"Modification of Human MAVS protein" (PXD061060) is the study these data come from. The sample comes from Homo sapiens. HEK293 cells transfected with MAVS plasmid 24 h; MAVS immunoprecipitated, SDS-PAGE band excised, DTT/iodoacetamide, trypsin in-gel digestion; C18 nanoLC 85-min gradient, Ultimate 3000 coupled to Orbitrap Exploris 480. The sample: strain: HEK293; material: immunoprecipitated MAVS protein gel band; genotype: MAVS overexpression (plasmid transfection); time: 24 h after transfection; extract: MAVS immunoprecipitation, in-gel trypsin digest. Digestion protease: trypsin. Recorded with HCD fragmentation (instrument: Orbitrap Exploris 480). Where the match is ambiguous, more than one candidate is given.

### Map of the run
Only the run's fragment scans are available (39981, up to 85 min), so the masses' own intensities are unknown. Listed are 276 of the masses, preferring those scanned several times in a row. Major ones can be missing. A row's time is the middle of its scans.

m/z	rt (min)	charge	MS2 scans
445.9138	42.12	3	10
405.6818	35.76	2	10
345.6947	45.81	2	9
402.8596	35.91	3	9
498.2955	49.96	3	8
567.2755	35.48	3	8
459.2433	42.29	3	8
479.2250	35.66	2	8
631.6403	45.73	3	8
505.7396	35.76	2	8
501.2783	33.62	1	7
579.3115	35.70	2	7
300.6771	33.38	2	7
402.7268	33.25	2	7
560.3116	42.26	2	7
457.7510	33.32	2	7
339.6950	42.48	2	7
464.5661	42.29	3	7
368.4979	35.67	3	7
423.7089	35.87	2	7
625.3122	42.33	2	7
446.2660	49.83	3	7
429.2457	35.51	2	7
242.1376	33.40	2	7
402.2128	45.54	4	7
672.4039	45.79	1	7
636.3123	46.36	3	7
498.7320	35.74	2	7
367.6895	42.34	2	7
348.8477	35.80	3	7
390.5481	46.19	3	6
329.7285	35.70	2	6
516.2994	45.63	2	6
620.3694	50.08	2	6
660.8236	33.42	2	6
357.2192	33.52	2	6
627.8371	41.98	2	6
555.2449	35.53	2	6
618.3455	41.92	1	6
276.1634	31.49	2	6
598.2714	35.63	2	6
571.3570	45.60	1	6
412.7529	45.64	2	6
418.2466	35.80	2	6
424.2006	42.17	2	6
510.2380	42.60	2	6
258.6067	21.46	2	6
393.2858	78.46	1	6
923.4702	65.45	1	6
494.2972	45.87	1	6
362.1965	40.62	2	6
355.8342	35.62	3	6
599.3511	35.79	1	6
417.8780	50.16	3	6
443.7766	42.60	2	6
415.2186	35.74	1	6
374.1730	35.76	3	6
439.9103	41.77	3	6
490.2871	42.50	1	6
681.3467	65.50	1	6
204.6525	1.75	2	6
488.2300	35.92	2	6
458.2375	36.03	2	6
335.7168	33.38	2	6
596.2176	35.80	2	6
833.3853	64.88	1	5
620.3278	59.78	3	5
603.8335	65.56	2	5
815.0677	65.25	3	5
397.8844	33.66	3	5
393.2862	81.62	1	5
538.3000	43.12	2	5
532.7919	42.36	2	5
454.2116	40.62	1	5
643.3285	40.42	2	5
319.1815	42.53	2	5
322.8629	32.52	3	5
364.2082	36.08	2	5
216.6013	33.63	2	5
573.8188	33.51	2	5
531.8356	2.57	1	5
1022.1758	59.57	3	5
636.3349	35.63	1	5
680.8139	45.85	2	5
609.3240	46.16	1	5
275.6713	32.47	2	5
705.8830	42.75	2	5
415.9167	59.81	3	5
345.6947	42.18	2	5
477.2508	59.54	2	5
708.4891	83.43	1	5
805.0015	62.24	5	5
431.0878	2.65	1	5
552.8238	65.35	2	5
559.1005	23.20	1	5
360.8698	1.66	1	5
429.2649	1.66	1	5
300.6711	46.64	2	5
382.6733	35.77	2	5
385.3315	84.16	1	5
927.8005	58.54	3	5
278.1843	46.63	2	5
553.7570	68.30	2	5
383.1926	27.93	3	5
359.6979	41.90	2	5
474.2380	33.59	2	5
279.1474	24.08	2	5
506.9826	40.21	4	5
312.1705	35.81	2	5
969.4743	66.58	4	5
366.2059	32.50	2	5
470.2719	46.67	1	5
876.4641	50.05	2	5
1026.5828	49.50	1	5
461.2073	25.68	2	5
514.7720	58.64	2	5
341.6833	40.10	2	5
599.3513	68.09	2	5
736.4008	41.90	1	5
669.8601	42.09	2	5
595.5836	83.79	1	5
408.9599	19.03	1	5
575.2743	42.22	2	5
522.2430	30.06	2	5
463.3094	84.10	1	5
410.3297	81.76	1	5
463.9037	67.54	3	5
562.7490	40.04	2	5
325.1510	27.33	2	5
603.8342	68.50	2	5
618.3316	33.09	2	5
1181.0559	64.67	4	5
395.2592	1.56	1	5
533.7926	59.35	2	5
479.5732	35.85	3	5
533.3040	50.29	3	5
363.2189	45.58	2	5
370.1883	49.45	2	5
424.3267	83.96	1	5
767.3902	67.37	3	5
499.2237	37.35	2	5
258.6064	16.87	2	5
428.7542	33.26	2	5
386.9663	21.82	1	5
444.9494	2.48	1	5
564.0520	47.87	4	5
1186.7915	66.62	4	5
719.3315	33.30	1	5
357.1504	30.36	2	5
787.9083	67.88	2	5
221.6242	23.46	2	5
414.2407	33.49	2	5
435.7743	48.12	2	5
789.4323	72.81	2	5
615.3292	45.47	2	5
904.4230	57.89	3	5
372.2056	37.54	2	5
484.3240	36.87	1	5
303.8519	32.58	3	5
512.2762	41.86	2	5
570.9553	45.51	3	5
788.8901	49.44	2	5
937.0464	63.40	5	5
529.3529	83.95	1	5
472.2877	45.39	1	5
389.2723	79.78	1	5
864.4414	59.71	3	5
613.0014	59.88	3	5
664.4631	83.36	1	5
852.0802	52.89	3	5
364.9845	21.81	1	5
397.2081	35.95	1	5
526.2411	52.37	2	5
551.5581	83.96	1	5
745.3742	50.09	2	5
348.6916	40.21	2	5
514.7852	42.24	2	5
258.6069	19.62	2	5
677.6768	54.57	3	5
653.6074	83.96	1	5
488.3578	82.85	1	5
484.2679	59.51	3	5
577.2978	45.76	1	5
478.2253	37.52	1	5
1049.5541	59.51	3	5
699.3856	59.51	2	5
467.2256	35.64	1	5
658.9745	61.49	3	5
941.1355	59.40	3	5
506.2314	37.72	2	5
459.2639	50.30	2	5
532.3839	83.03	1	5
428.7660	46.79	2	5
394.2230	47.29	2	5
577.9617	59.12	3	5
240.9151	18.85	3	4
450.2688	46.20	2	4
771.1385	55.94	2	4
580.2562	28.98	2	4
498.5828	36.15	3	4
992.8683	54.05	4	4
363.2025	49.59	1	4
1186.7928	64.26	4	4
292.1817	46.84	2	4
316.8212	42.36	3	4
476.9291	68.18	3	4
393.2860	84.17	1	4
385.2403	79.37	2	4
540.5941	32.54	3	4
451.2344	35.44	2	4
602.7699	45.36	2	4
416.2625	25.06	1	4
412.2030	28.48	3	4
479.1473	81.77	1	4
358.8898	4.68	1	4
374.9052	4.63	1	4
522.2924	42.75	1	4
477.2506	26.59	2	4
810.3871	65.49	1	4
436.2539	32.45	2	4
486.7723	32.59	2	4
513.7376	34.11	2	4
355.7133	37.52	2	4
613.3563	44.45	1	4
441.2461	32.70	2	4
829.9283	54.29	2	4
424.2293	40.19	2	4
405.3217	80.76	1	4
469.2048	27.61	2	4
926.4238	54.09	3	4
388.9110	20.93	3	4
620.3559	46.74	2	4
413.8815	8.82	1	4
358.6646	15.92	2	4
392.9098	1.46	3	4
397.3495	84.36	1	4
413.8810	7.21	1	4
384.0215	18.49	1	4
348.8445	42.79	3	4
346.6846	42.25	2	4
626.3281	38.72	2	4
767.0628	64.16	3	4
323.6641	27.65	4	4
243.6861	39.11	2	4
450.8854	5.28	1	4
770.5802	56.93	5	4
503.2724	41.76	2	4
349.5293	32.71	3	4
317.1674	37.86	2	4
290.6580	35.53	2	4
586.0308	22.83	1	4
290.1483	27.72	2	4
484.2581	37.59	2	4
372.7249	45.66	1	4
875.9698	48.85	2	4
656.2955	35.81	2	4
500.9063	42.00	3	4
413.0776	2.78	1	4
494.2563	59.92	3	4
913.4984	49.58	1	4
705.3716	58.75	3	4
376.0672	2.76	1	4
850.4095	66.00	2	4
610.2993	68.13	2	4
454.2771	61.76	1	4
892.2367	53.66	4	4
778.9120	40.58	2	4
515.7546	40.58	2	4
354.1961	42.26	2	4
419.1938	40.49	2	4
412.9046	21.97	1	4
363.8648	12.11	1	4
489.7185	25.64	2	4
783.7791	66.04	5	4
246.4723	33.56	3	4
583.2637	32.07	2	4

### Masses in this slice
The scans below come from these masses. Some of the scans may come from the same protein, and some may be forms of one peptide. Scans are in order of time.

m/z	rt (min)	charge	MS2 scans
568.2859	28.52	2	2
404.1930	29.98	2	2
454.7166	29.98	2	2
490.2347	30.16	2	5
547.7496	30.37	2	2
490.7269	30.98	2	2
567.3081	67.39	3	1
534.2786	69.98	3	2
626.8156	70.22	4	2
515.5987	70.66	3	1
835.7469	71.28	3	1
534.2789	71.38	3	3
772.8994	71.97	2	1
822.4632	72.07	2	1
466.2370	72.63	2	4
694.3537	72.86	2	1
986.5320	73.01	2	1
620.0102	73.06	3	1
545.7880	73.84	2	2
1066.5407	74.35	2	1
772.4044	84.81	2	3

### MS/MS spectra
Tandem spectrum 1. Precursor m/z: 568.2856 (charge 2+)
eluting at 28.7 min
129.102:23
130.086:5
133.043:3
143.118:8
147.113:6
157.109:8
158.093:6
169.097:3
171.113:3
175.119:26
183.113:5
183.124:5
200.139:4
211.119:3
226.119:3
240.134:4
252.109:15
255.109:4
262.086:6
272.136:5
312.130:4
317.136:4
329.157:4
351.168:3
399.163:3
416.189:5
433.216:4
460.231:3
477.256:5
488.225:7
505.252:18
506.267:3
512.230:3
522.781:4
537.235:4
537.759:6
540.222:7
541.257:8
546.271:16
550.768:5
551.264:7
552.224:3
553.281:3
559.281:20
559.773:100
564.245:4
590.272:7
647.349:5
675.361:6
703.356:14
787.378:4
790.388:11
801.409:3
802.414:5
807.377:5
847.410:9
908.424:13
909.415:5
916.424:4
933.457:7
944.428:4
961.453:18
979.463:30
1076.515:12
Proposed peptide: RATC[+57.0215]TLSGNR
Estimated confidence: 99%
Runners-up: nothing close
From: Mitochondrial antiviral-signaling protein (MAVS, Q7Z434)
Peak assignments: 175.119 = y1, 433.216 = y4, 647.349 = y6, 807.377 = y7, 908.424 = y8, 979.463 = y9, 590.272 = b5, 703.356 = b6, 790.388 = b7, 847.410 = b8, 961.453 = b9, 157.109 = y1-H2O, 158.093 = y1-NH3, 272.136 = y2-NH3, 329.157 = y3-NH3, 416.189 = y4-NH3, 211.119 = b2-NH3, 944.428 = b9-NH3, 675.361 = a6, 933.457 = a9, 559.281 = precursor-H2O(2+), 559.773 = precursor-NH3(2+), 262.086 = internal TC[+57.0215], 133.043 = C(cam) immonium

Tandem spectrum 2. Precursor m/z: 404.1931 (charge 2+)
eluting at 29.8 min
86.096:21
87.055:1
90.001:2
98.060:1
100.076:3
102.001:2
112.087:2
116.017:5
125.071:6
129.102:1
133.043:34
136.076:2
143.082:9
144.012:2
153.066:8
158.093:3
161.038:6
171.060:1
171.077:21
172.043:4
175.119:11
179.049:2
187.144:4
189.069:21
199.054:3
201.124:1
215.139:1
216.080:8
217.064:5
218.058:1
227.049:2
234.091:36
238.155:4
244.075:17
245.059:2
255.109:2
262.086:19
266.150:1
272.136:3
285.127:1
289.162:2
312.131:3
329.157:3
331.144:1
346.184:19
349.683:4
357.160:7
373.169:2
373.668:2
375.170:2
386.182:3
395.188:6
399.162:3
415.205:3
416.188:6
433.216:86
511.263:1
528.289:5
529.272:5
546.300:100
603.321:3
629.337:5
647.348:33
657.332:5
Compared with scan 1, the neutral mass is about 328.19 Da lighter. Shared peaks include that scan's y1, y4 and y6. Shifted by that mass: scan 1's b5 to 262.086 (b2 here), b6 to 375.170 (b3 here).
Proposed peptide: C[+57.0215]TLSGNR
Estimated confidence: 99%
Runners-up: nothing close
From: Mitochondrial antiviral-signaling protein (MAVS, Q7Z434)
Peak assignments: 175.119 = y1, 289.162 = y2, 346.184 = y3, 433.216 = y4, 546.300 = y5, 647.348 = y6, 262.086 = b2, 375.170 = b3, 158.093 = y1-NH3, 272.136 = y2-NH3, 329.157 = y3-NH3, 415.205 = y4-H2O, 416.188 = y4-NH3, 528.289 = y5-H2O, 529.272 = y5-NH3, 629.337 = y6-H2O, 244.075 = b2-H2O, 357.160 = b3-H2O, 133.043 = a1, 234.091 = a2, 395.188 = precursor-H2O(2+), 187.144 = internal TL-CO, 201.124 = internal LS, 215.139 = internal TL, 86.096 = L/I immonium, 87.055 = N immonium, 112.087 = R-NH3 immonium

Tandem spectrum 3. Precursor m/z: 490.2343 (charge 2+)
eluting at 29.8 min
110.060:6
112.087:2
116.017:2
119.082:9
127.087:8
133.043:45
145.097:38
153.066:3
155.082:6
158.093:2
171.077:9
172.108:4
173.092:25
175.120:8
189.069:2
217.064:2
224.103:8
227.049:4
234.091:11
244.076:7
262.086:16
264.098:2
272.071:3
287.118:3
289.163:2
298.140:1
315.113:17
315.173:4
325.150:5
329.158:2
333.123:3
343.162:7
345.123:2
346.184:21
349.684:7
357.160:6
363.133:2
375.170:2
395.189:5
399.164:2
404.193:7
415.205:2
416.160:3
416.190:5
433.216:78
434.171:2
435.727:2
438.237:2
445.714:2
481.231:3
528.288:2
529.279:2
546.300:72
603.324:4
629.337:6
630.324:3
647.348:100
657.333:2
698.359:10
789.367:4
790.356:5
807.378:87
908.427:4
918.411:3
Compared with scan 1, the neutral mass is about 156.10 Da lighter. Recurring here: scan 1's y1, y4, y6, y7 and y8. Shifted by that mass: that scan's b5 to 434.171 (b4 here).
Proposed peptide: ATC[+57.0215]TLSGNR
Estimated confidence: 99%
Runners-up: nothing close
From: Mitochondrial antiviral-signaling protein (MAVS, Q7Z434)
Peak assignments: 175.120 = y1, 289.163 = y2, 346.184 = y3, 433.216 = y4, 546.300 = y5, 647.348 = y6, 807.378 = y7, 404.193 = y7(2+), 908.427 = y8, 173.092 = b2, 333.123 = b3, 434.171 = b4, 158.093 = y1-NH3, 329.158 = y3-NH3, 415.205 = y4-H2O, 416.190 = y4-NH3, 528.288 = y5-H2O, 529.279 = y5-NH3, 629.337 = y6-H2O, 630.324 = y6-NH3, 315.173 = y6-H2O(2+), 789.367 = y7-H2O, 790.356 = y7-NH3, 395.189 = y7-H2O(2+), 445.714 = y8-H2O(2+), 155.082 = b2-H2O, 315.113 = b3-H2O, 416.160 = b4-H2O, 145.097 = a2, 481.231 = precursor-H2O(2+), 234.091 = internal TC[+57.0215]-CO, 244.076 = internal TC[+57.0215]-H2O, 262.086 = internal TC[+57.0215], 345.123 = internal TC[+57.0215]T-H2O, 357.160 = internal C[+57.0215]TL-H2O, 363.133 = internal TC[+57.0215]T, 375.170 = internal C[+57.0215]TL, 112.087 = R-NH3 immonium, 133.043 = C(cam) immonium

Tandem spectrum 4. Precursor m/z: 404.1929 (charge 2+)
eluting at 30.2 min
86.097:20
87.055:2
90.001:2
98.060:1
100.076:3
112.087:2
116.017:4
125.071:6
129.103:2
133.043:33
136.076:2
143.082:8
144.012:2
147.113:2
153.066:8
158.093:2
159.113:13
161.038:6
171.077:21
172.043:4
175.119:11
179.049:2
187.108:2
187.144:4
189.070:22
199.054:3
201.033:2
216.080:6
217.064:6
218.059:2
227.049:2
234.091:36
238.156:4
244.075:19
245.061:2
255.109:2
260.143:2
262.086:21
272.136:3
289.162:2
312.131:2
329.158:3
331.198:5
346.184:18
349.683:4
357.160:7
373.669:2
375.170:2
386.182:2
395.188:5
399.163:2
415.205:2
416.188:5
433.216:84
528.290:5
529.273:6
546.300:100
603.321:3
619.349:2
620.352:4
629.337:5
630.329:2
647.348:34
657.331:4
Same precursor as scan 2 and at about the same time. Shared peaks include that scan's b2, b3, y1, y2, y3, y4, y5 and y6.
Proposed peptide: C[+57.0215]TLSGNR
Estimated confidence: 99%
Runners-up: nothing close
From: Mitochondrial antiviral-signaling protein (MAVS, Q7Z434)
Peak assignments: 175.119 = y1, 289.162 = y2, 346.184 = y3, 433.216 = y4, 546.300 = y5, 647.348 = y6, 262.086 = b2, 375.170 = b3, 158.093 = y1-NH3, 272.136 = y2-NH3, 329.158 = y3-NH3, 415.205 = y4-H2O, 416.188 = y4-NH3, 528.290 = y5-H2O, 529.273 = y5-NH3, 629.337 = y6-H2O, 244.075 = b2-H2O, 357.160 = b3-H2O, 133.043 = a1, 234.091 = a2, 395.188 = precursor-H2O(2+), 86.097 = L/I immonium, 87.055 = N immonium, 112.087 = R-NH3 immonium

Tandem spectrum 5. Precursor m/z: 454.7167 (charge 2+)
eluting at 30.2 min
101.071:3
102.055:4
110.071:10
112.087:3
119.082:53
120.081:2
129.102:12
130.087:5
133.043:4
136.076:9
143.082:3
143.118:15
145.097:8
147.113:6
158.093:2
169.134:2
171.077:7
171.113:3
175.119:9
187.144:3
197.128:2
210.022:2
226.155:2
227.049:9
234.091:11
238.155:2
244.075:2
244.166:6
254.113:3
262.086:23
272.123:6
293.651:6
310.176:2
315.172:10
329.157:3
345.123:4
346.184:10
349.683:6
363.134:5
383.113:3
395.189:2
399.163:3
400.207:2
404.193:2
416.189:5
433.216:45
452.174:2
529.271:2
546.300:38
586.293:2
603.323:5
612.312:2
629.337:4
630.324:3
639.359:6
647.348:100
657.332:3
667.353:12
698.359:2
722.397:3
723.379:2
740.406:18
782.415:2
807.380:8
Compared with scan 3, the neutral mass is about 71.04 Da lighter. Shared peaks include that scan's y1, y3, y4, y5, y6, y7 and y7(2+). Shifted by that mass: scan 3's b3 to 262.086 (b2 here), b4 to 363.134 (b3 here).
Proposed peptide: TC[+57.0215]TLSGNR
Estimated confidence: 99%
Runners-up: nothing close
From: Mitochondrial antiviral-signaling protein (MAVS, Q7Z434)
Peak assignments: 175.119 = y1, 346.184 = y3, 433.216 = y4, 546.300 = y5, 647.348 = y6, 807.380 = y7, 404.193 = y7(2+), 262.086 = b2, 363.134 = b3, 158.093 = y1-NH3, 329.157 = y3-NH3, 416.189 = y4-NH3, 529.271 = y5-NH3, 629.337 = y6-H2O, 630.324 = y6-NH3, 315.172 = y6-H2O(2+), 395.189 = y7-H2O(2+), 244.075 = b2-H2O, 345.123 = b3-H2O, 234.091 = a2, 112.087 = R-NH3 immonium, 133.043 = C(cam) immonium

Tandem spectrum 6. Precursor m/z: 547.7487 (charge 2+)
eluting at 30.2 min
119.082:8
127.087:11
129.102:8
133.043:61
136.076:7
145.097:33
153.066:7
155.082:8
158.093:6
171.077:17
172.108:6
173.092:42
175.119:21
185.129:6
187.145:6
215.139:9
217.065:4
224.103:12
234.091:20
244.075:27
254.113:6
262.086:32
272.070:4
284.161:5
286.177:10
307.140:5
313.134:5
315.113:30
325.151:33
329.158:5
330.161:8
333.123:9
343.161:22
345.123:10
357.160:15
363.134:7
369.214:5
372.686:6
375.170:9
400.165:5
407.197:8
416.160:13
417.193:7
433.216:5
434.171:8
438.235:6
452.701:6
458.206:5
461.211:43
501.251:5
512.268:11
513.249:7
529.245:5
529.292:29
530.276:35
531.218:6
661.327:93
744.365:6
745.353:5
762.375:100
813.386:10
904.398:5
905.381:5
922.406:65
Against scan 3, the neutral mass is about 115.03 Da heavier. Recurring here: scan 3's b2, b3 and b4. Moved by the same mass: scan 3's y3 to 461.211 (y4 here), y5 to 661.327 (y6 here), y6 to 762.375 (y7 here), y7 to 922.406 (y8 here).
Proposed peptide: ATC[+57.0215]TLSGNRD
Estimated confidence: 85%
Runners-up: nothing close
From: Mitochondrial antiviral-signaling protein (MAVS, Q7Z434)
Peak assignments: 461.211 = y4, 661.327 = y6, 762.375 = y7, 922.406 = y8, 173.092 = b2, 333.123 = b3, 434.171 = b4, 531.218 = y5-NH3, 744.365 = y7-H2O, 745.353 = y7-NH3, 372.686 = y7-H2O(2+), 904.398 = y8-H2O, 905.381 = y8-NH3, 452.701 = y8-H2O(2+), 155.082 = b2-H2O, 315.113 = b3-H2O, 416.160 = b4-H2O, 529.245 = b5-H2O, 145.097 = a2, 187.145 = internal TL-CO, 215.139 = internal TL, 234.091 = internal TC[+57.0215]-CO, 244.075 = internal TC[+57.0215]-H2O, 262.086 = internal TC[+57.0215], 345.123 = internal TC[+57.0215]T-H2O, 357.160 = internal C[+57.0215]TL-H2O, 363.134 = internal TC[+57.0215]T, 375.170 = internal C[+57.0215]TL, 133.043 = C(cam) immonium

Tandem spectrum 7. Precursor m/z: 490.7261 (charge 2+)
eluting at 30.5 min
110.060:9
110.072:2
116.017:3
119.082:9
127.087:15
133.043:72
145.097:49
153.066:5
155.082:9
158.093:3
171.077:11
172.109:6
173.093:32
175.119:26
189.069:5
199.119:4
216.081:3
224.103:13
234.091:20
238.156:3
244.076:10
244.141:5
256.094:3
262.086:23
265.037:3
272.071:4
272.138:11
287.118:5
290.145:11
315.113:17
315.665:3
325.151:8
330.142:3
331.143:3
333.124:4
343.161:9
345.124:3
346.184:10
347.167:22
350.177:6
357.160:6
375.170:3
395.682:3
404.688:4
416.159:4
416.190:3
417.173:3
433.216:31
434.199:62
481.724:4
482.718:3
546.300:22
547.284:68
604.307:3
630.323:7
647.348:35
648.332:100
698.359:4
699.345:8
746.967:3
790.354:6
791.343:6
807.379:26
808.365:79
Relative to scan 3, the neutral mass is about 0.98 Da heavier. Shared peaks include scan 3's b2, b3 and y1. Shifted by that mass: that scan's y2 to 290.145, y3 to 347.167, y4 to 434.199, y5 to 547.284, y6 to 648.332.
Proposed peptide: ATC[+57.0215]TLSGN[+0.9840]R
Estimated confidence: 98%
Runners-up: nothing close
From: Mitochondrial antiviral-signaling protein (MAVS, Q7Z434)
Peak assignments: 175.119 = y1, 290.145 = y2, 347.167 = y3, 434.199 = y4, 547.284 = y5, 648.332 = y6, 808.365 = y7, 404.688 = y7(2+), 173.093 = b2, 333.124 = b3, 158.093 = y1-NH3, 272.138 = y2-H2O, 330.142 = y3-NH3, 416.190 = y4-H2O, 417.173 = y4-NH3, 630.323 = y6-H2O, 315.665 = y6-H2O(2+), 790.354 = y7-H2O, 791.343 = y7-NH3, 395.682 = y7-H2O(2+), 155.082 = b2-H2O, 315.113 = b3-H2O, 416.159 = b4-H2O, 145.097 = a2, 481.724 = precursor-H2O(2+), 234.091 = internal TC[+57.0215]-CO, 244.076 = internal TC[+57.0215]-H2O, 262.086 = internal TC[+57.0215], 357.160 = internal C[+57.0215]TL-H2O, 375.170 = internal C[+57.0215]TL, 133.043 = C(cam) immonium

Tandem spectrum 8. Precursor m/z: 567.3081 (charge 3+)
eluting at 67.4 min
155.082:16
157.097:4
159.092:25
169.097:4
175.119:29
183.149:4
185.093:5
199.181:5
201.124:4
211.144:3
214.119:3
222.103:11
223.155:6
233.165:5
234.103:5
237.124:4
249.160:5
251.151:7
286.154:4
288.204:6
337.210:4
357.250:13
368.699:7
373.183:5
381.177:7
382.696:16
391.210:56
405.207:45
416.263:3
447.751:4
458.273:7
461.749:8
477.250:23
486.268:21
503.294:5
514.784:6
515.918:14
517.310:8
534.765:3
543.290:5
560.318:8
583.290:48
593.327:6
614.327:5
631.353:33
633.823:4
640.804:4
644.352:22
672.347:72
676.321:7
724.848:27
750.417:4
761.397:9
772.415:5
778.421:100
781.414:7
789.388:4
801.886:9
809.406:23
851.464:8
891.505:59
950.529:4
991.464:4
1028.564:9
Proposed peptide: RDTLWHLFNTLQR
Estimated confidence: 99%
Runners-up: nothing close
From: Mitochondrial antiviral-signaling protein (MAVS, Q7Z434)
Peak assignments: 175.119 = y1, 416.263 = y3, 517.310 = y4, 631.353 = y5, 778.421 = y6, 891.505 = y7, 1028.564 = y8, 514.784 = y8(2+), 373.183 = b3, 486.268 = b4, 672.347 = b5, 809.406 = b6, 405.207 = b6(2+), 461.749 = b7(2+), 286.154 = y2-NH3, 614.327 = y5-NH3, 761.397 = y6-NH3, 633.823 = b10-H2O(2+), 458.273 = a4, 644.352 = a5, 781.414 = a6, 223.155 = internal HL-CO, 251.151 = internal HL, 159.092 = W immonium

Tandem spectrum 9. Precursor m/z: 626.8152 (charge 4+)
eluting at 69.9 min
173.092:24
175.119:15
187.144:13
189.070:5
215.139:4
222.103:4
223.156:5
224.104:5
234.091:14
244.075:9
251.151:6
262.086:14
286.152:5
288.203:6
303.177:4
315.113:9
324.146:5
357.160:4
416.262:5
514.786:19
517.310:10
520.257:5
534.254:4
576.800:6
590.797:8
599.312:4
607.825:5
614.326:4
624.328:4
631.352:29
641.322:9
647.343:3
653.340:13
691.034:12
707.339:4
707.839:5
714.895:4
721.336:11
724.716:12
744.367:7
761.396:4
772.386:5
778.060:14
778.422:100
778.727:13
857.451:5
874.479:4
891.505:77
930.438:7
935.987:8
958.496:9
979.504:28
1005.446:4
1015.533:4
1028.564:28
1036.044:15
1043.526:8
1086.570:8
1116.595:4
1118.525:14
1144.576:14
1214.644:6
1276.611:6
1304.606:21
Against scan 8, this peptide measures about 804.33 Da heavier. Recurring here: scan 8's y1, y3, y4, y5, y6, y7, y8 and y8(2+).
Proposed peptide: ATC[+57.0215]TLSGNRDTLWHLFNTLQR
Estimated confidence: 99%
Runners-up: nothing close
From: Mitochondrial antiviral-signaling protein (MAVS, Q7Z434)
Peak assignments: 175.119 = y1, 303.177 = y2, 416.262 = y3, 517.310 = y4, 631.352 = y5, 778.422 = y6, 891.505 = y7, 1028.564 = y8, 514.786 = y8(2+), 1214.644 = y9, 607.825 = y9(2+), 714.895 = y11(2+), 935.987 = y15(2+), 624.328 = y15(3+), 979.504 = y16(2+), 653.340 = y16(3+), 1036.044 = y17(2+), 691.034 = y17(3+), 1086.570 = y18(2+), 724.716 = y18(3+), 778.060 = y19(3+), 173.092 = b2, 286.152 = y2-NH3, 614.326 = y5-NH3, 761.396 = y6-NH3, 874.479 = y7-NH3, 599.312 = y9-NH3(2+), 315.113 = b3-H2O, 187.144 = internal TL-CO, 215.139 = internal TL, 223.156 = internal HL-CO, 234.091 = internal TC[+57.0215]-CO, 244.075 = internal TC[+57.0215]-H2O, 251.151 = internal HL, 262.086 = internal TC[+57.0215], 324.146 = internal WH

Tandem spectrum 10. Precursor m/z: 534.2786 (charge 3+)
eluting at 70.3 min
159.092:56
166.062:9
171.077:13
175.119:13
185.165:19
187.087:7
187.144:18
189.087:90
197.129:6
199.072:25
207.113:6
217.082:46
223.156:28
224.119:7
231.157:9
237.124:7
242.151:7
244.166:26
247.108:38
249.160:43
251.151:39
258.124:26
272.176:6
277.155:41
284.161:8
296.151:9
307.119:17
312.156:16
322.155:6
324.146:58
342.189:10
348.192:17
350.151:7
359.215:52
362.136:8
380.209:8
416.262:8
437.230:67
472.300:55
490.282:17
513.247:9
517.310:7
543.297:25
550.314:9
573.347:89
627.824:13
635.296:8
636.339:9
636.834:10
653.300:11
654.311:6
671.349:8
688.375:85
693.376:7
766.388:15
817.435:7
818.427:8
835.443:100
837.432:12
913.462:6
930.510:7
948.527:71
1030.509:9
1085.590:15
Proposed peptide: none found

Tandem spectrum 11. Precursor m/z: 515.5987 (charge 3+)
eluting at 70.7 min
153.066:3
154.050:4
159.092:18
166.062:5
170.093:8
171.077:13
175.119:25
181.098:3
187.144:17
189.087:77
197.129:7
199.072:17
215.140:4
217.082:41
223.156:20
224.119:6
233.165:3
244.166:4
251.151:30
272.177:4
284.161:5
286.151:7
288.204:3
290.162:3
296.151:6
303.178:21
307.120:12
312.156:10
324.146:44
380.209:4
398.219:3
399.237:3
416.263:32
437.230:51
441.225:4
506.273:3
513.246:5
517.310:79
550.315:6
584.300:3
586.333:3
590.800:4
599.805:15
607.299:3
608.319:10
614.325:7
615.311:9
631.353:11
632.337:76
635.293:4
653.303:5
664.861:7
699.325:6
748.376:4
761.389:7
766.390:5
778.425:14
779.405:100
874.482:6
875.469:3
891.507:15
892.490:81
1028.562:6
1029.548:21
Relative to scan 8, the neutral mass is about 155.13 Da lighter. Recurring here: that scan's y1, y3 and y4.
Proposed peptide: DTLWHLFN[+0.9840]TLQR
Estimated confidence: 99%
Runners-up: nothing close
From: Mitochondrial antiviral-signaling protein (MAVS, Q7Z434)
Peak assignments: 175.119 = y1, 303.178 = y2, 416.263 = y3, 517.310 = y4, 632.337 = y5, 779.405 = y6, 892.490 = y7, 1029.548 = y8, 608.319 = y9(2+), 664.861 = y10(2+), 217.082 = b2, 653.303 = b5, 766.390 = b6, 286.151 = y2-NH3, 399.237 = y3-NH3, 614.325 = y5-H2O, 615.311 = y5-NH3, 761.389 = y6-H2O, 874.482 = y7-H2O, 875.469 = y7-NH3, 506.273 = y8-H2O(2+), 599.805 = y9-NH3(2+), 199.072 = b2-H2O, 312.156 = b3-H2O, 635.293 = b5-H2O, 748.376 = b6-H2O, 189.087 = a2, 187.144 = internal TL-CO, 197.129 = internal TL-H2O, 215.140 = internal TL, 223.156 = internal HL-CO, 251.151 = internal HL, 296.151 = internal WH-CO, 324.146 = internal WH, 398.219 = internal HLF, 437.230 = internal LWH, 513.246 = internal HLFN[+0.9840], 550.315 = internal LWHL, 584.300 = internal WHLF, 159.092 = W immonium

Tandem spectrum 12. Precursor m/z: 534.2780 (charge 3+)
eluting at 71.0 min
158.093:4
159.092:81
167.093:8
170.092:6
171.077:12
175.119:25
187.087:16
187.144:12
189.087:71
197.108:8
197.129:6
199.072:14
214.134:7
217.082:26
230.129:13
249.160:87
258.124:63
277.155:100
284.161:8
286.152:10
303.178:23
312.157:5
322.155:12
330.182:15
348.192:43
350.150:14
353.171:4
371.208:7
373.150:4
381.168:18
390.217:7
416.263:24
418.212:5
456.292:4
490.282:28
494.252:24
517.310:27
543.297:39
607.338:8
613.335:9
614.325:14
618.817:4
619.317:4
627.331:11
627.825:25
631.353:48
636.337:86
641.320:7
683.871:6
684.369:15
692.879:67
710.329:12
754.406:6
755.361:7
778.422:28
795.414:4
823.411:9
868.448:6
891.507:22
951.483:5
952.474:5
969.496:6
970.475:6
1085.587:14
Against scan 11, this peptide measures about 56.04 Da heavier. Shared peaks include scan 11's b2, y1, y2, y3 and y4. Moved by the same mass, divided by the ion's charge: scan 11's y8 to 1085.587, y9(2+) to 636.337, y10(2+) to 692.879.
Proposed peptide: DTLWH[+57.0215]LFNTLQR
Estimated confidence: 90%
Runners-up: nothing close
From: Mitochondrial antiviral-signaling protein (MAVS, Q7Z434)
Peak assignments: 175.119 = y1, 303.178 = y2, 416.263 = y3, 517.310 = y4, 631.353 = y5, 778.422 = y6, 891.507 = y7, 1085.587 = y8, 543.297 = y8(2+), 636.337 = y9(2+), 692.879 = y10(2+), 217.082 = b2, 710.329 = b5, 823.411 = b6, 970.475 = b7, 158.093 = y1-NH3, 286.152 = y2-NH3, 614.325 = y5-NH3, 627.331 = y9-H2O(2+), 627.825 = y9-NH3(2+), 683.871 = y10-H2O(2+), 684.369 = y10-NH3(2+), 199.072 = b2-H2O, 312.157 = b3-H2O, 952.474 = b7-H2O, 641.320 = b10-NH3(2+), 189.087 = a2, 795.414 = a6, 353.171 = internal WH[+57.0215]-CO, 381.168 = internal WH[+57.0215], 494.252 = internal LWH[+57.0215], 607.338 = internal LWH[+57.0215]L, 159.092 = W immonium

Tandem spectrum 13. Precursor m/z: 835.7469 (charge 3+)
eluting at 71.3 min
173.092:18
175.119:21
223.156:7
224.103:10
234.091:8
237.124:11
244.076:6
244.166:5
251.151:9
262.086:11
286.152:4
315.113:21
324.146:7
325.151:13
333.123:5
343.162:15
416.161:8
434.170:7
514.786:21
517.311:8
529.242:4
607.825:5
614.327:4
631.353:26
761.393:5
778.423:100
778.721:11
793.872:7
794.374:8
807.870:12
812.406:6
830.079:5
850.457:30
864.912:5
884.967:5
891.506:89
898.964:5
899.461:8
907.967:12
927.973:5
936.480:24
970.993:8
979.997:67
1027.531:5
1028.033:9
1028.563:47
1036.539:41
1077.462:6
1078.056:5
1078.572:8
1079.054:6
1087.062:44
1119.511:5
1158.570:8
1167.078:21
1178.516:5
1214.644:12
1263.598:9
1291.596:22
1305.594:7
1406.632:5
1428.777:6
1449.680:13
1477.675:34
Compared with scan 9, the neutral mass is about 0.99 Da heavier. Recurring here: that scan's y4, y5, y6, y7, y8, y8(2+), y9 and y9(2+). Shifted by that mass, divided by the ion's charge: that scan's y15(2+) to 936.480, y16(2+) to 979.997, y17(2+) to 1036.539, y18(2+) to 1087.062.
Proposed peptide: ATC[+57.0215]TLSGN[+0.9840]RDTLWHLFNTLQR
Estimated confidence: 99%
Runners-up: nothing close
From: Mitochondrial antiviral-signaling protein (MAVS, Q7Z434)
Peak assignments: 175.119 = y1, 517.311 = y4, 631.353 = y5, 778.423 = y6, 891.506 = y7, 1028.563 = y8, 514.786 = y8(2+), 1214.644 = y9, 607.825 = y9(2+), 1428.777 = y11, 850.457 = y13(2+), 907.967 = y14(2+), 936.480 = y15(2+), 979.997 = y16(2+), 1036.539 = y17(2+), 1087.062 = y18(2+), 1167.078 = y19(2+), 173.092 = b2, 333.123 = b3, 434.170 = b4, 1077.462 = b10, 1178.516 = b11, 1291.596 = b12, 1477.675 = b13, 807.870 = b14(2+), 286.152 = y2-NH3, 614.327 = y5-NH3, 761.393 = y6-NH3, 898.964 = y14-H2O(2+), 899.461 = y14-NH3(2+), 927.973 = y15-NH3(2+), 970.993 = y16-H2O(2+), 1027.531 = y17-H2O(2+), 1028.033 = y17-NH3(2+), 1078.056 = y18-H2O(2+), 1158.570 = y19-NH3(2+), 315.113 = b3-H2O, 416.161 = b4-H2O, 529.242 = b5-H2O, 1263.598 = a12, 1449.680 = a13, 830.079 = precursor-NH3(3+), 223.156 = internal HL-CO, 234.091 = internal TC[+57.0215]-CO, 244.076 = internal TC[+57.0215]-H2O, 251.151 = internal HL, 262.086 = internal TC[+57.0215], 324.146 = internal WH

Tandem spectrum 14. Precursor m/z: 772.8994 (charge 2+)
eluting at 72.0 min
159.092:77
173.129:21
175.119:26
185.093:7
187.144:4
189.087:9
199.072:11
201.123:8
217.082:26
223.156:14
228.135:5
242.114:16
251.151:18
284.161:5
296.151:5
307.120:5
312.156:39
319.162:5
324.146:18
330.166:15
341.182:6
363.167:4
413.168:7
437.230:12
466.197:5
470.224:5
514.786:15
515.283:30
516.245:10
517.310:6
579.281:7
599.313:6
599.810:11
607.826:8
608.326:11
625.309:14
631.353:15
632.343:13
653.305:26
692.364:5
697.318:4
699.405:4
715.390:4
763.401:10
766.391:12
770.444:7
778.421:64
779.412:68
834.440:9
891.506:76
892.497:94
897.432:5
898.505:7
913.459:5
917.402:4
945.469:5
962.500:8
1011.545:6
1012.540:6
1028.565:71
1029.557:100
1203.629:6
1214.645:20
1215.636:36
The same neutral mass as scan 11, in a different charge state. The peaks in common include scan 11's b6, y1, y4, y5, y6, y7, y8 and y9(2+).
Proposed peptide: DTLWHLFN[+0.9840]TLQR
Estimated confidence: 90%
Runners-up: nothing close
From: Mitochondrial antiviral-signaling protein (MAVS, Q7Z434)
Peak assignments: 175.119 = y1, 517.310 = y4, 632.343 = y5, 779.412 = y6, 892.497 = y7, 1029.557 = y8, 515.283 = y8(2+), 1215.636 = y9, 608.326 = y9(2+), 715.390 = y11(2+), 217.082 = b2, 330.166 = b3, 516.245 = b4, 653.305 = b5, 766.391 = b6, 913.459 = b7, 1011.545 = y8-H2O, 1012.540 = y8-NH3, 599.313 = y9-H2O(2+), 599.810 = y9-NH3(2+), 199.072 = b2-H2O, 312.156 = b3-H2O, 189.087 = a2, 625.309 = a5, 223.156 = internal HL-CO, 251.151 = internal HL, 296.151 = internal WH-CO, 324.146 = internal WH, 437.230 = internal LWH, 159.092 = W immonium

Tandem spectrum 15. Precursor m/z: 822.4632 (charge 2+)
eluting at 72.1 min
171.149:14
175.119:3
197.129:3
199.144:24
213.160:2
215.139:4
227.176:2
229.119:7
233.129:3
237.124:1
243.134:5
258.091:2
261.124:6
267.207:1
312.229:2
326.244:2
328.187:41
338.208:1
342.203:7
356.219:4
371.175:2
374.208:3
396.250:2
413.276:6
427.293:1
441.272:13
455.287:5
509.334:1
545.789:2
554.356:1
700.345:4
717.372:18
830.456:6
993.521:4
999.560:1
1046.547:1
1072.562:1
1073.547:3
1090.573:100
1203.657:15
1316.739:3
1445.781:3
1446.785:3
Proposed peptide: VVEILPYLPC[+57.0215]LTAR
Estimated confidence: 99%
Runners-up: nothing close
From: Mitochondrial antiviral-signaling protein (MAVS, Q7Z434)
Peak assignments: 175.119 = y1, 717.372 = y6, 830.456 = y7, 993.521 = y8, 1090.573 = y9, 545.789 = y9(2+), 1203.657 = y10, 1316.739 = y11, 1445.781 = y12, 199.144 = b2, 328.187 = b3, 441.272 = b4, 554.356 = b5, 700.345 = y6-NH3, 1072.562 = y9-H2O, 1073.547 = y9-NH3, 171.149 = a2, 413.276 = a4, 197.129 = internal LT-H2O, 215.139 = internal LT, 227.176 = internal IL, 229.119 = internal VE, 233.129 = internal PY-CO, 243.134 = internal EI, 258.091 = internal PC[+57.0215], 261.124 = internal PY, 338.208 = internal EIL-H2O, 342.203 = internal VEI, 356.219 = internal EIL, 371.175 = internal LPC[+57.0215], 374.208 = internal LPY, 455.287 = internal VEIL, 1446.785 = y12 iso1

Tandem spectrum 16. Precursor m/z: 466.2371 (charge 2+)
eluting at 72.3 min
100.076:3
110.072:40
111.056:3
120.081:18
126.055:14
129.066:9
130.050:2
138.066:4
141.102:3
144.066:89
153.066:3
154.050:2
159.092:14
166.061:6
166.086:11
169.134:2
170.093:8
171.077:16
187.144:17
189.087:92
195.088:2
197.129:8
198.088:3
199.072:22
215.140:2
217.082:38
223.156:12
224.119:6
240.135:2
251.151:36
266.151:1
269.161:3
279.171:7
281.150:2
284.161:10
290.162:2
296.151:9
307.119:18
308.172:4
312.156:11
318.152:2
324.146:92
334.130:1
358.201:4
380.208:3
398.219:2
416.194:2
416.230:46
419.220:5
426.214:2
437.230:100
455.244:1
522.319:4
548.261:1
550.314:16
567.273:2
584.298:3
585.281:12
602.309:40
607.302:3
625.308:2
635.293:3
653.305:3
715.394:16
Compared with scan 12, the neutral mass is about 669.35 Da lighter. Shared peaks include that scan's b2. Moved by the same mass, divided by the ion's charge: scan 12's y8 to 416.230 (y3 here), y10(2+) to 358.201 (y5(2+) here).
Proposed peptide: DTLWHLF
Estimated confidence: 99%
Runners-up: nothing close
From: Mitochondrial antiviral-signaling protein (MAVS, Q7Z434)
Peak assignments: 166.086 = y1, 279.171 = y2, 416.230 = y3, 602.309 = y4, 715.394 = y5, 358.201 = y5(2+), 217.082 = b2, 653.305 = b5, 398.219 = y3-H2O, 584.298 = y4-H2O, 199.072 = b2-H2O, 312.156 = b3-H2O, 635.293 = b5-H2O, 318.152 = b5-H2O(2+), 189.087 = a2, 625.308 = a5, 437.230 = internal LWH, 550.314 = internal LWHL, 110.072 = H immonium, 120.081 = F immonium, 159.092 = W immonium

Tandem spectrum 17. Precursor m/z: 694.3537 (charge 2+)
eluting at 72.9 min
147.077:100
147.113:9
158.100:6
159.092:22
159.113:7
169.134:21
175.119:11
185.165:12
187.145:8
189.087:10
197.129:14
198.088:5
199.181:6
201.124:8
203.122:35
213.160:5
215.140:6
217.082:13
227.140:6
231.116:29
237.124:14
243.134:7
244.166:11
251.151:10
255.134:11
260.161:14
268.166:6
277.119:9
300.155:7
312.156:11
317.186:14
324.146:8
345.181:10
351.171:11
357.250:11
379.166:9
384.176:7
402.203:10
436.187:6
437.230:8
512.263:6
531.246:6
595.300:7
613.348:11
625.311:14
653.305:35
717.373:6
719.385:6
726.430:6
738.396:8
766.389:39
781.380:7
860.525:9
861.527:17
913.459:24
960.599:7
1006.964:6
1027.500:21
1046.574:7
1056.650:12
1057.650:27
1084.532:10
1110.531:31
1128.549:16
Compared with scan 11, the neutral mass is about 157.08 Da lighter. The peaks in common include that scan's b2, b5 and b6.
Proposed peptide: DTLWHLFNTLQ
Estimated confidence: 99%
Runners-up: nothing close
From: Mitochondrial antiviral-signaling protein (MAVS, Q7Z434)
Peak assignments: 147.077 = y1, 260.161 = y2, 217.082 = b2, 653.305 = b5, 766.389 = b6, 913.459 = b7, 1027.500 = b8, 1128.549 = b9, 243.134 = y2-NH3, 312.156 = b3-H2O, 1110.531 = b9-H2O, 189.087 = a2, 625.311 = a5, 738.396 = a6, 437.230 = internal LWH, 512.263 = internal HLFN, 159.092 = W immonium

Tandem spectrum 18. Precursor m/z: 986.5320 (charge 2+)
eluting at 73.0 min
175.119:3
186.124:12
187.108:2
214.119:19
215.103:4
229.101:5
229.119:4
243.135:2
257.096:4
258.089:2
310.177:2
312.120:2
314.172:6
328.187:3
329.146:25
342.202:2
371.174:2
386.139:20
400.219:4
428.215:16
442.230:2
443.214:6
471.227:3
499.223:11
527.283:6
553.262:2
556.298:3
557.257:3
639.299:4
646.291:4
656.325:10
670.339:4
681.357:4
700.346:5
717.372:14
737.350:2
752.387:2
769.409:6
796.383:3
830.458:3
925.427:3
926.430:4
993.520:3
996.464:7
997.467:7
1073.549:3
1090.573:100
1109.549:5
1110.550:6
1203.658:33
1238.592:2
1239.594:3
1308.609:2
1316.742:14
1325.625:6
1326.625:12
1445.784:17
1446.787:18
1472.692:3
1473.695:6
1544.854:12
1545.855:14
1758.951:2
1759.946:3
Compared with scan 15, this peptide measures about 328.14 Da heavier. Recurring here: scan 15's y1, y6, y7, y8, y9, y10, y11 and y12. Moved by the same mass: that scan's b2 to 527.283 (b5 here), b3 to 656.325 (b6 here), b4 to 769.409 (b7 here).
Proposed peptide: NVDVVEILPYLPC[+57.0215]LTAR
Estimated confidence: 99%
Runners-up: nothing close
From: Mitochondrial antiviral-signaling protein (MAVS, Q7Z434)
Peak assignments: 175.119 = y1, 717.372 = y6, 830.458 = y7, 993.520 = y8, 1090.573 = y9, 1203.658 = y10, 1316.742 = y11, 1445.784 = y12, 1544.854 = y13, 1758.951 = y15, 214.119 = b2, 329.146 = b3, 428.215 = b4, 527.283 = b5, 656.325 = b6, 769.409 = b7, 700.346 = y6-NH3, 1073.549 = y9-NH3, 312.120 = b3-NH3, 639.299 = b6-NH3, 752.387 = b7-NH3, 186.124 = a2, 400.219 = a4, 187.108 = internal VD-CO, 215.103 = internal VD, 229.119 = internal VE, 243.135 = internal EI, 258.089 = internal PC[+57.0215], 310.177 = internal VVE-H2O, 314.172 = internal VDV, 328.187 = internal VVE, 342.202 = internal VEI, 371.174 = internal LPC[+57.0215], 443.214 = internal DVVE, 1446.787 = y12 iso1, 1545.855 = y13 iso1, 1759.946 = y15 iso1

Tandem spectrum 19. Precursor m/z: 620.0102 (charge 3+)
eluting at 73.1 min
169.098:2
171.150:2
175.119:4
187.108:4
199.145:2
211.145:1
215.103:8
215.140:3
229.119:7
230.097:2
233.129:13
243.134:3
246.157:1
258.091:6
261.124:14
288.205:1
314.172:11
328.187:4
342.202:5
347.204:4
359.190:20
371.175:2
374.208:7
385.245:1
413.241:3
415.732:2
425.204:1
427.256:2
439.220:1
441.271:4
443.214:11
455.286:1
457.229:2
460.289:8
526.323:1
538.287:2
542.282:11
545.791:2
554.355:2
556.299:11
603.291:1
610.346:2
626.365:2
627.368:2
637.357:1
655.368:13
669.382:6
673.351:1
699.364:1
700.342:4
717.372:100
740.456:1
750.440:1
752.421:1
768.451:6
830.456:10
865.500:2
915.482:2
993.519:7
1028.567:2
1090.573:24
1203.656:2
Relative to scan 18, the neutral mass is about 114.04 Da lighter. The peaks in common include scan 18's y1, y6, y7, y8, y9 and y10. Shifted by that mass: that scan's b3 to 215.103 (b2 here), b4 to 314.172 (b3 here), b5 to 413.241 (b4 here), b6 to 542.282 (b5 here), b7 to 655.368 (b6 here).
Proposed peptide: VDVVEILPYLPC[+57.0215]LTAR
Estimated confidence: 99%
Runners-up: nothing close
From: Mitochondrial antiviral-signaling protein (MAVS, Q7Z434)
Peak assignments: 175.119 = y1, 246.157 = y2, 347.204 = y3, 460.289 = y4, 717.372 = y6, 359.190 = y6(2+), 830.456 = y7, 415.732 = y7(2+), 993.519 = y8, 1090.573 = y9, 545.791 = y9(2+), 1203.656 = y10, 215.103 = b2, 314.172 = b3, 413.241 = b4, 542.282 = b5, 655.368 = b6, 768.451 = b7, 865.500 = b8, 1028.567 = b9, 603.291 = y5-NH3, 699.364 = y6-H2O, 700.342 = y6-NH3, 637.357 = b6-H2O, 750.440 = b7-H2O, 187.108 = a2, 385.245 = a4, 627.368 = a6, 740.456 = a7, 171.150 = internal VV-CO, 199.145 = internal VV, 211.145 = internal LP, 215.140 = internal LT, 229.119 = internal VE, 230.097 = internal PC[+57.0215]-CO, 233.129 = internal PY-CO, 243.134 = internal EI, 258.091 = internal PC[+57.0215], 261.124 = internal PY, 328.187 = internal VVE, 342.202 = internal VEI, 371.175 = internal LPC[+57.0215], 374.208 = internal LPY, 441.271 = internal VVEI, 443.214 = internal DVVE, 455.286 = internal VEIL

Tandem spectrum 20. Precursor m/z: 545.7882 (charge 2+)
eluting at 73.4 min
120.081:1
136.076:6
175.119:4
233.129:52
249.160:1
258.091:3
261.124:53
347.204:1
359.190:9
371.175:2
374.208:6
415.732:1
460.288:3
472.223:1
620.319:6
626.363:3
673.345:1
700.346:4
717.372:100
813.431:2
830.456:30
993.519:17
Against scan 15, the neutral mass is about 553.35 Da lighter. The peaks in common include scan 15's y1, y6, y7 and y8.
Proposed peptide: PYLPC[+57.0215]LTAR
Estimated confidence: 99%
Runners-up: nothing close
From: Mitochondrial antiviral-signaling protein (MAVS, Q7Z434)
Peak assignments: 175.119 = y1, 347.204 = y3, 460.288 = y4, 620.319 = y5, 717.372 = y6, 359.190 = y6(2+), 830.456 = y7, 415.732 = y7(2+), 993.519 = y8, 261.124 = b2, 374.208 = b3, 700.346 = y6-NH3, 813.431 = y7-NH3, 233.129 = a2, 258.091 = internal PC[+57.0215], 371.175 = internal LPC[+57.0215], 472.223 = internal PC[+57.0215]LT, 136.076 = Y immonium

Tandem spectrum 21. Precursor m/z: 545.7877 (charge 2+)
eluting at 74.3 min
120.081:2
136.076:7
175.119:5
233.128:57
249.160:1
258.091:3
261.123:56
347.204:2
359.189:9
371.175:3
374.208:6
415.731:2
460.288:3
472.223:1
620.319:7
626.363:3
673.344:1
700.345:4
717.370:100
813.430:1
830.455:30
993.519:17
Same precursor as scan 20. Shared peaks include scan 20's y3, y4, y5, y6, y6(2+), y7, y7(2+) and y8.
Proposed peptide: PYLPC[+57.0215]LTAR
Estimated confidence: 99%
Runners-up: nothing close
From: Mitochondrial antiviral-signaling protein (MAVS, Q7Z434)
Peak assignments: 175.119 = y1, 347.204 = y3, 460.288 = y4, 620.319 = y5, 717.370 = y6, 359.189 = y6(2+), 830.455 = y7, 415.731 = y7(2+), 993.519 = y8, 261.123 = b2, 374.208 = b3, 700.345 = y6-NH3, 813.430 = y7-NH3, 233.128 = a2, 258.091 = internal PC[+57.0215], 371.175 = internal LPC[+57.0215], 472.223 = internal PC[+57.0215]LT, 136.076 = Y immonium

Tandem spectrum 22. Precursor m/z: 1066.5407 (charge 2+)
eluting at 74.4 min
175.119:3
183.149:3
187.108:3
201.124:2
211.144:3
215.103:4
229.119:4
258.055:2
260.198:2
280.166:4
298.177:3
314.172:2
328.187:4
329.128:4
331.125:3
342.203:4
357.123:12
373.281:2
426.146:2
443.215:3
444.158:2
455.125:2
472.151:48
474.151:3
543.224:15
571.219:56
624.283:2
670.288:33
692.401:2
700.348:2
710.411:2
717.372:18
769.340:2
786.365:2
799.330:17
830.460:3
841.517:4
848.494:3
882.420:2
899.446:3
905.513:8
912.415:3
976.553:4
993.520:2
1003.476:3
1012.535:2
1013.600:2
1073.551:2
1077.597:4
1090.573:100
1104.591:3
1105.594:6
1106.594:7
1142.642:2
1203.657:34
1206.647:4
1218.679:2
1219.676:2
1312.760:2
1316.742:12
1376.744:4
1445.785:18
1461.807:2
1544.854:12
Against scan 18, the neutral mass is about 160.02 Da heavier. Shared peaks include that scan's y6, y7, y8, y9, y10, y11, y12 and y13.
Proposed peptide: C[+57.0215]NVDVVEILPYLPC[+57.0215]LTAR
Estimated confidence: 90%
Runners-up: nothing close
From: Mitochondrial antiviral-signaling protein (MAVS, Q7Z434)
Peak assignments: 175.119 = y1, 717.372 = y6, 830.460 = y7, 993.520 = y8, 1090.573 = y9, 1203.657 = y10, 1316.742 = y11, 1445.785 = y12, 1544.854 = y13, 700.348 = y6-NH3, 1073.551 = y9-NH3, 258.055 = b2-NH3, 357.123 = b3-NH3, 472.151 = b4-NH3, 571.219 = b5-NH3, 670.288 = b6-NH3, 799.330 = b7-NH3, 912.415 = b8-NH3, 183.149 = internal LP-CO, 187.108 = internal VD-CO, 201.124 = internal VE-CO, 211.144 = internal LP, 215.103 = internal VD, 229.119 = internal VE, 314.172 = internal VDV, 328.187 = internal VVE, 342.203 = internal VEI, 443.215 = internal DVVE

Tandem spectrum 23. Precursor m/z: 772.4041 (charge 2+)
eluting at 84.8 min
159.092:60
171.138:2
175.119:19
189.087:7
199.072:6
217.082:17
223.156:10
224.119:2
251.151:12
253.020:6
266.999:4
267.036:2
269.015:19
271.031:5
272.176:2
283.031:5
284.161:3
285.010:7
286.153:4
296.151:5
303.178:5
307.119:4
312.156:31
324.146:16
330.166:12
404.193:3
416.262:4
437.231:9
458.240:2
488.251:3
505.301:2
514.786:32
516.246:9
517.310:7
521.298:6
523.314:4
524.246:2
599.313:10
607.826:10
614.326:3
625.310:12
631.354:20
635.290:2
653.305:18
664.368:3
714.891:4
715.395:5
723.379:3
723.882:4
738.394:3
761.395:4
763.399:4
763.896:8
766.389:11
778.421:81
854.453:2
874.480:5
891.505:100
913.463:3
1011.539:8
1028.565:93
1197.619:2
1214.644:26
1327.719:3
Relative to scan 12, the neutral mass is about 57.02 Da lighter. The peaks in common include scan 12's b2, y1, y2, y3, y4, y5, y6 and y7. Shifted by that mass, divided by the ion's charge: that scan's b5 to 653.305, b6 to 766.389, b7 to 913.463, y8 to 1028.565, y8(2+) to 514.786.
Proposed peptide: DTLWHLFNTLQR
Estimated confidence: 99%
Runners-up: nothing close
From: Mitochondrial antiviral-signaling protein (MAVS, Q7Z434)
Peak assignments: 175.119 = y1, 303.178 = y2, 416.262 = y3, 517.310 = y4, 631.354 = y5, 778.421 = y6, 891.505 = y7, 1028.565 = y8, 514.786 = y8(2+), 1214.644 = y9, 607.826 = y9(2+), 1327.719 = y10, 664.368 = y10(2+), 714.891 = y11(2+), 217.082 = b2, 330.166 = b3, 516.246 = b4, 653.305 = b5, 766.389 = b6, 913.463 = b7, 286.153 = y2-NH3, 614.326 = y5-NH3, 761.395 = y6-NH3, 874.480 = y7-NH3, 1011.539 = y8-NH3, 1197.619 = y9-NH3, 599.313 = y9-NH3(2+), 199.072 = b2-H2O, 312.156 = b3-H2O, 635.290 = b5-H2O, 189.087 = a2, 488.251 = a4, 625.310 = a5, 738.394 = a6, 763.399 = precursor-H2O(2+), 763.896 = precursor-NH3(2+), 223.156 = internal HL-CO, 251.151 = internal HL, 296.151 = internal WH-CO, 324.146 = internal WH, 437.231 = internal LWH, 159.092 = W immonium, 715.395 = y11(2+) iso1

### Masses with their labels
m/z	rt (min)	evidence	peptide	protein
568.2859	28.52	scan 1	RATC[+57.0215]TLSGNR	MAVS
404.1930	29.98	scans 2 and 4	C[+57.0215]TLSGNR	MAVS
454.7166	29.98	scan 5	TC[+57.0215]TLSGNR	MAVS
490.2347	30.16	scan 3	ATC[+57.0215]TLSGNR	MAVS
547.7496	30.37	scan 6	ATC[+57.0215]TLSGNRD	MAVS
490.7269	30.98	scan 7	ATC[+57.0215]TLSGN[+0.9840]R	MAVS
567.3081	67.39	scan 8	RDTLWHLFNTLQR	MAVS
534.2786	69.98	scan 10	no label	-
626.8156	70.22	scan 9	ATC[+57.0215]TLSGNRDTLWHLFNTLQR	MAVS
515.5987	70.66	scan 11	DTLWHLFN[+0.9840]TLQR	MAVS
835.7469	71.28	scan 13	ATC[+57.0215]TLSGN[+0.9840]RDTLWHLFNTLQR	MAVS
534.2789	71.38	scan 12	DTLWH[+57.0215]LFNTLQR	MAVS
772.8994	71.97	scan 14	DTLWHLFN[+0.9840]TLQR	MAVS
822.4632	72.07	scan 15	VVEILPYLPC[+57.0215]LTAR	MAVS
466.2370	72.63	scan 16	DTLWHLF	MAVS
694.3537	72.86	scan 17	DTLWHLFNTLQ	MAVS
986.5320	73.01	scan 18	NVDVVEILPYLPC[+57.0215]LTAR	MAVS
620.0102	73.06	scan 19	VDVVEILPYLPC[+57.0215]LTAR	MAVS
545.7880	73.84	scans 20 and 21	PYLPC[+57.0215]LTAR	MAVS
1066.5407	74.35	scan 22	C[+57.0215]NVDVVEILPYLPC[+57.0215]LTAR	MAVS
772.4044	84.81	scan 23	DTLWHLFNTLQR	MAVS

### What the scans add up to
- Scans 1, 2, 3, 4, 5, 6, 7, 8, 9, 11, 12, 13, 14, 15, 16, 17, 18, 19, 20, 21, 22 and 23: 15 peptides of Mitochondrial antiviral-signaling protein (MAVS, Q7Z434). These scans cover residues 20-37 and 43-64 of its 540 residues.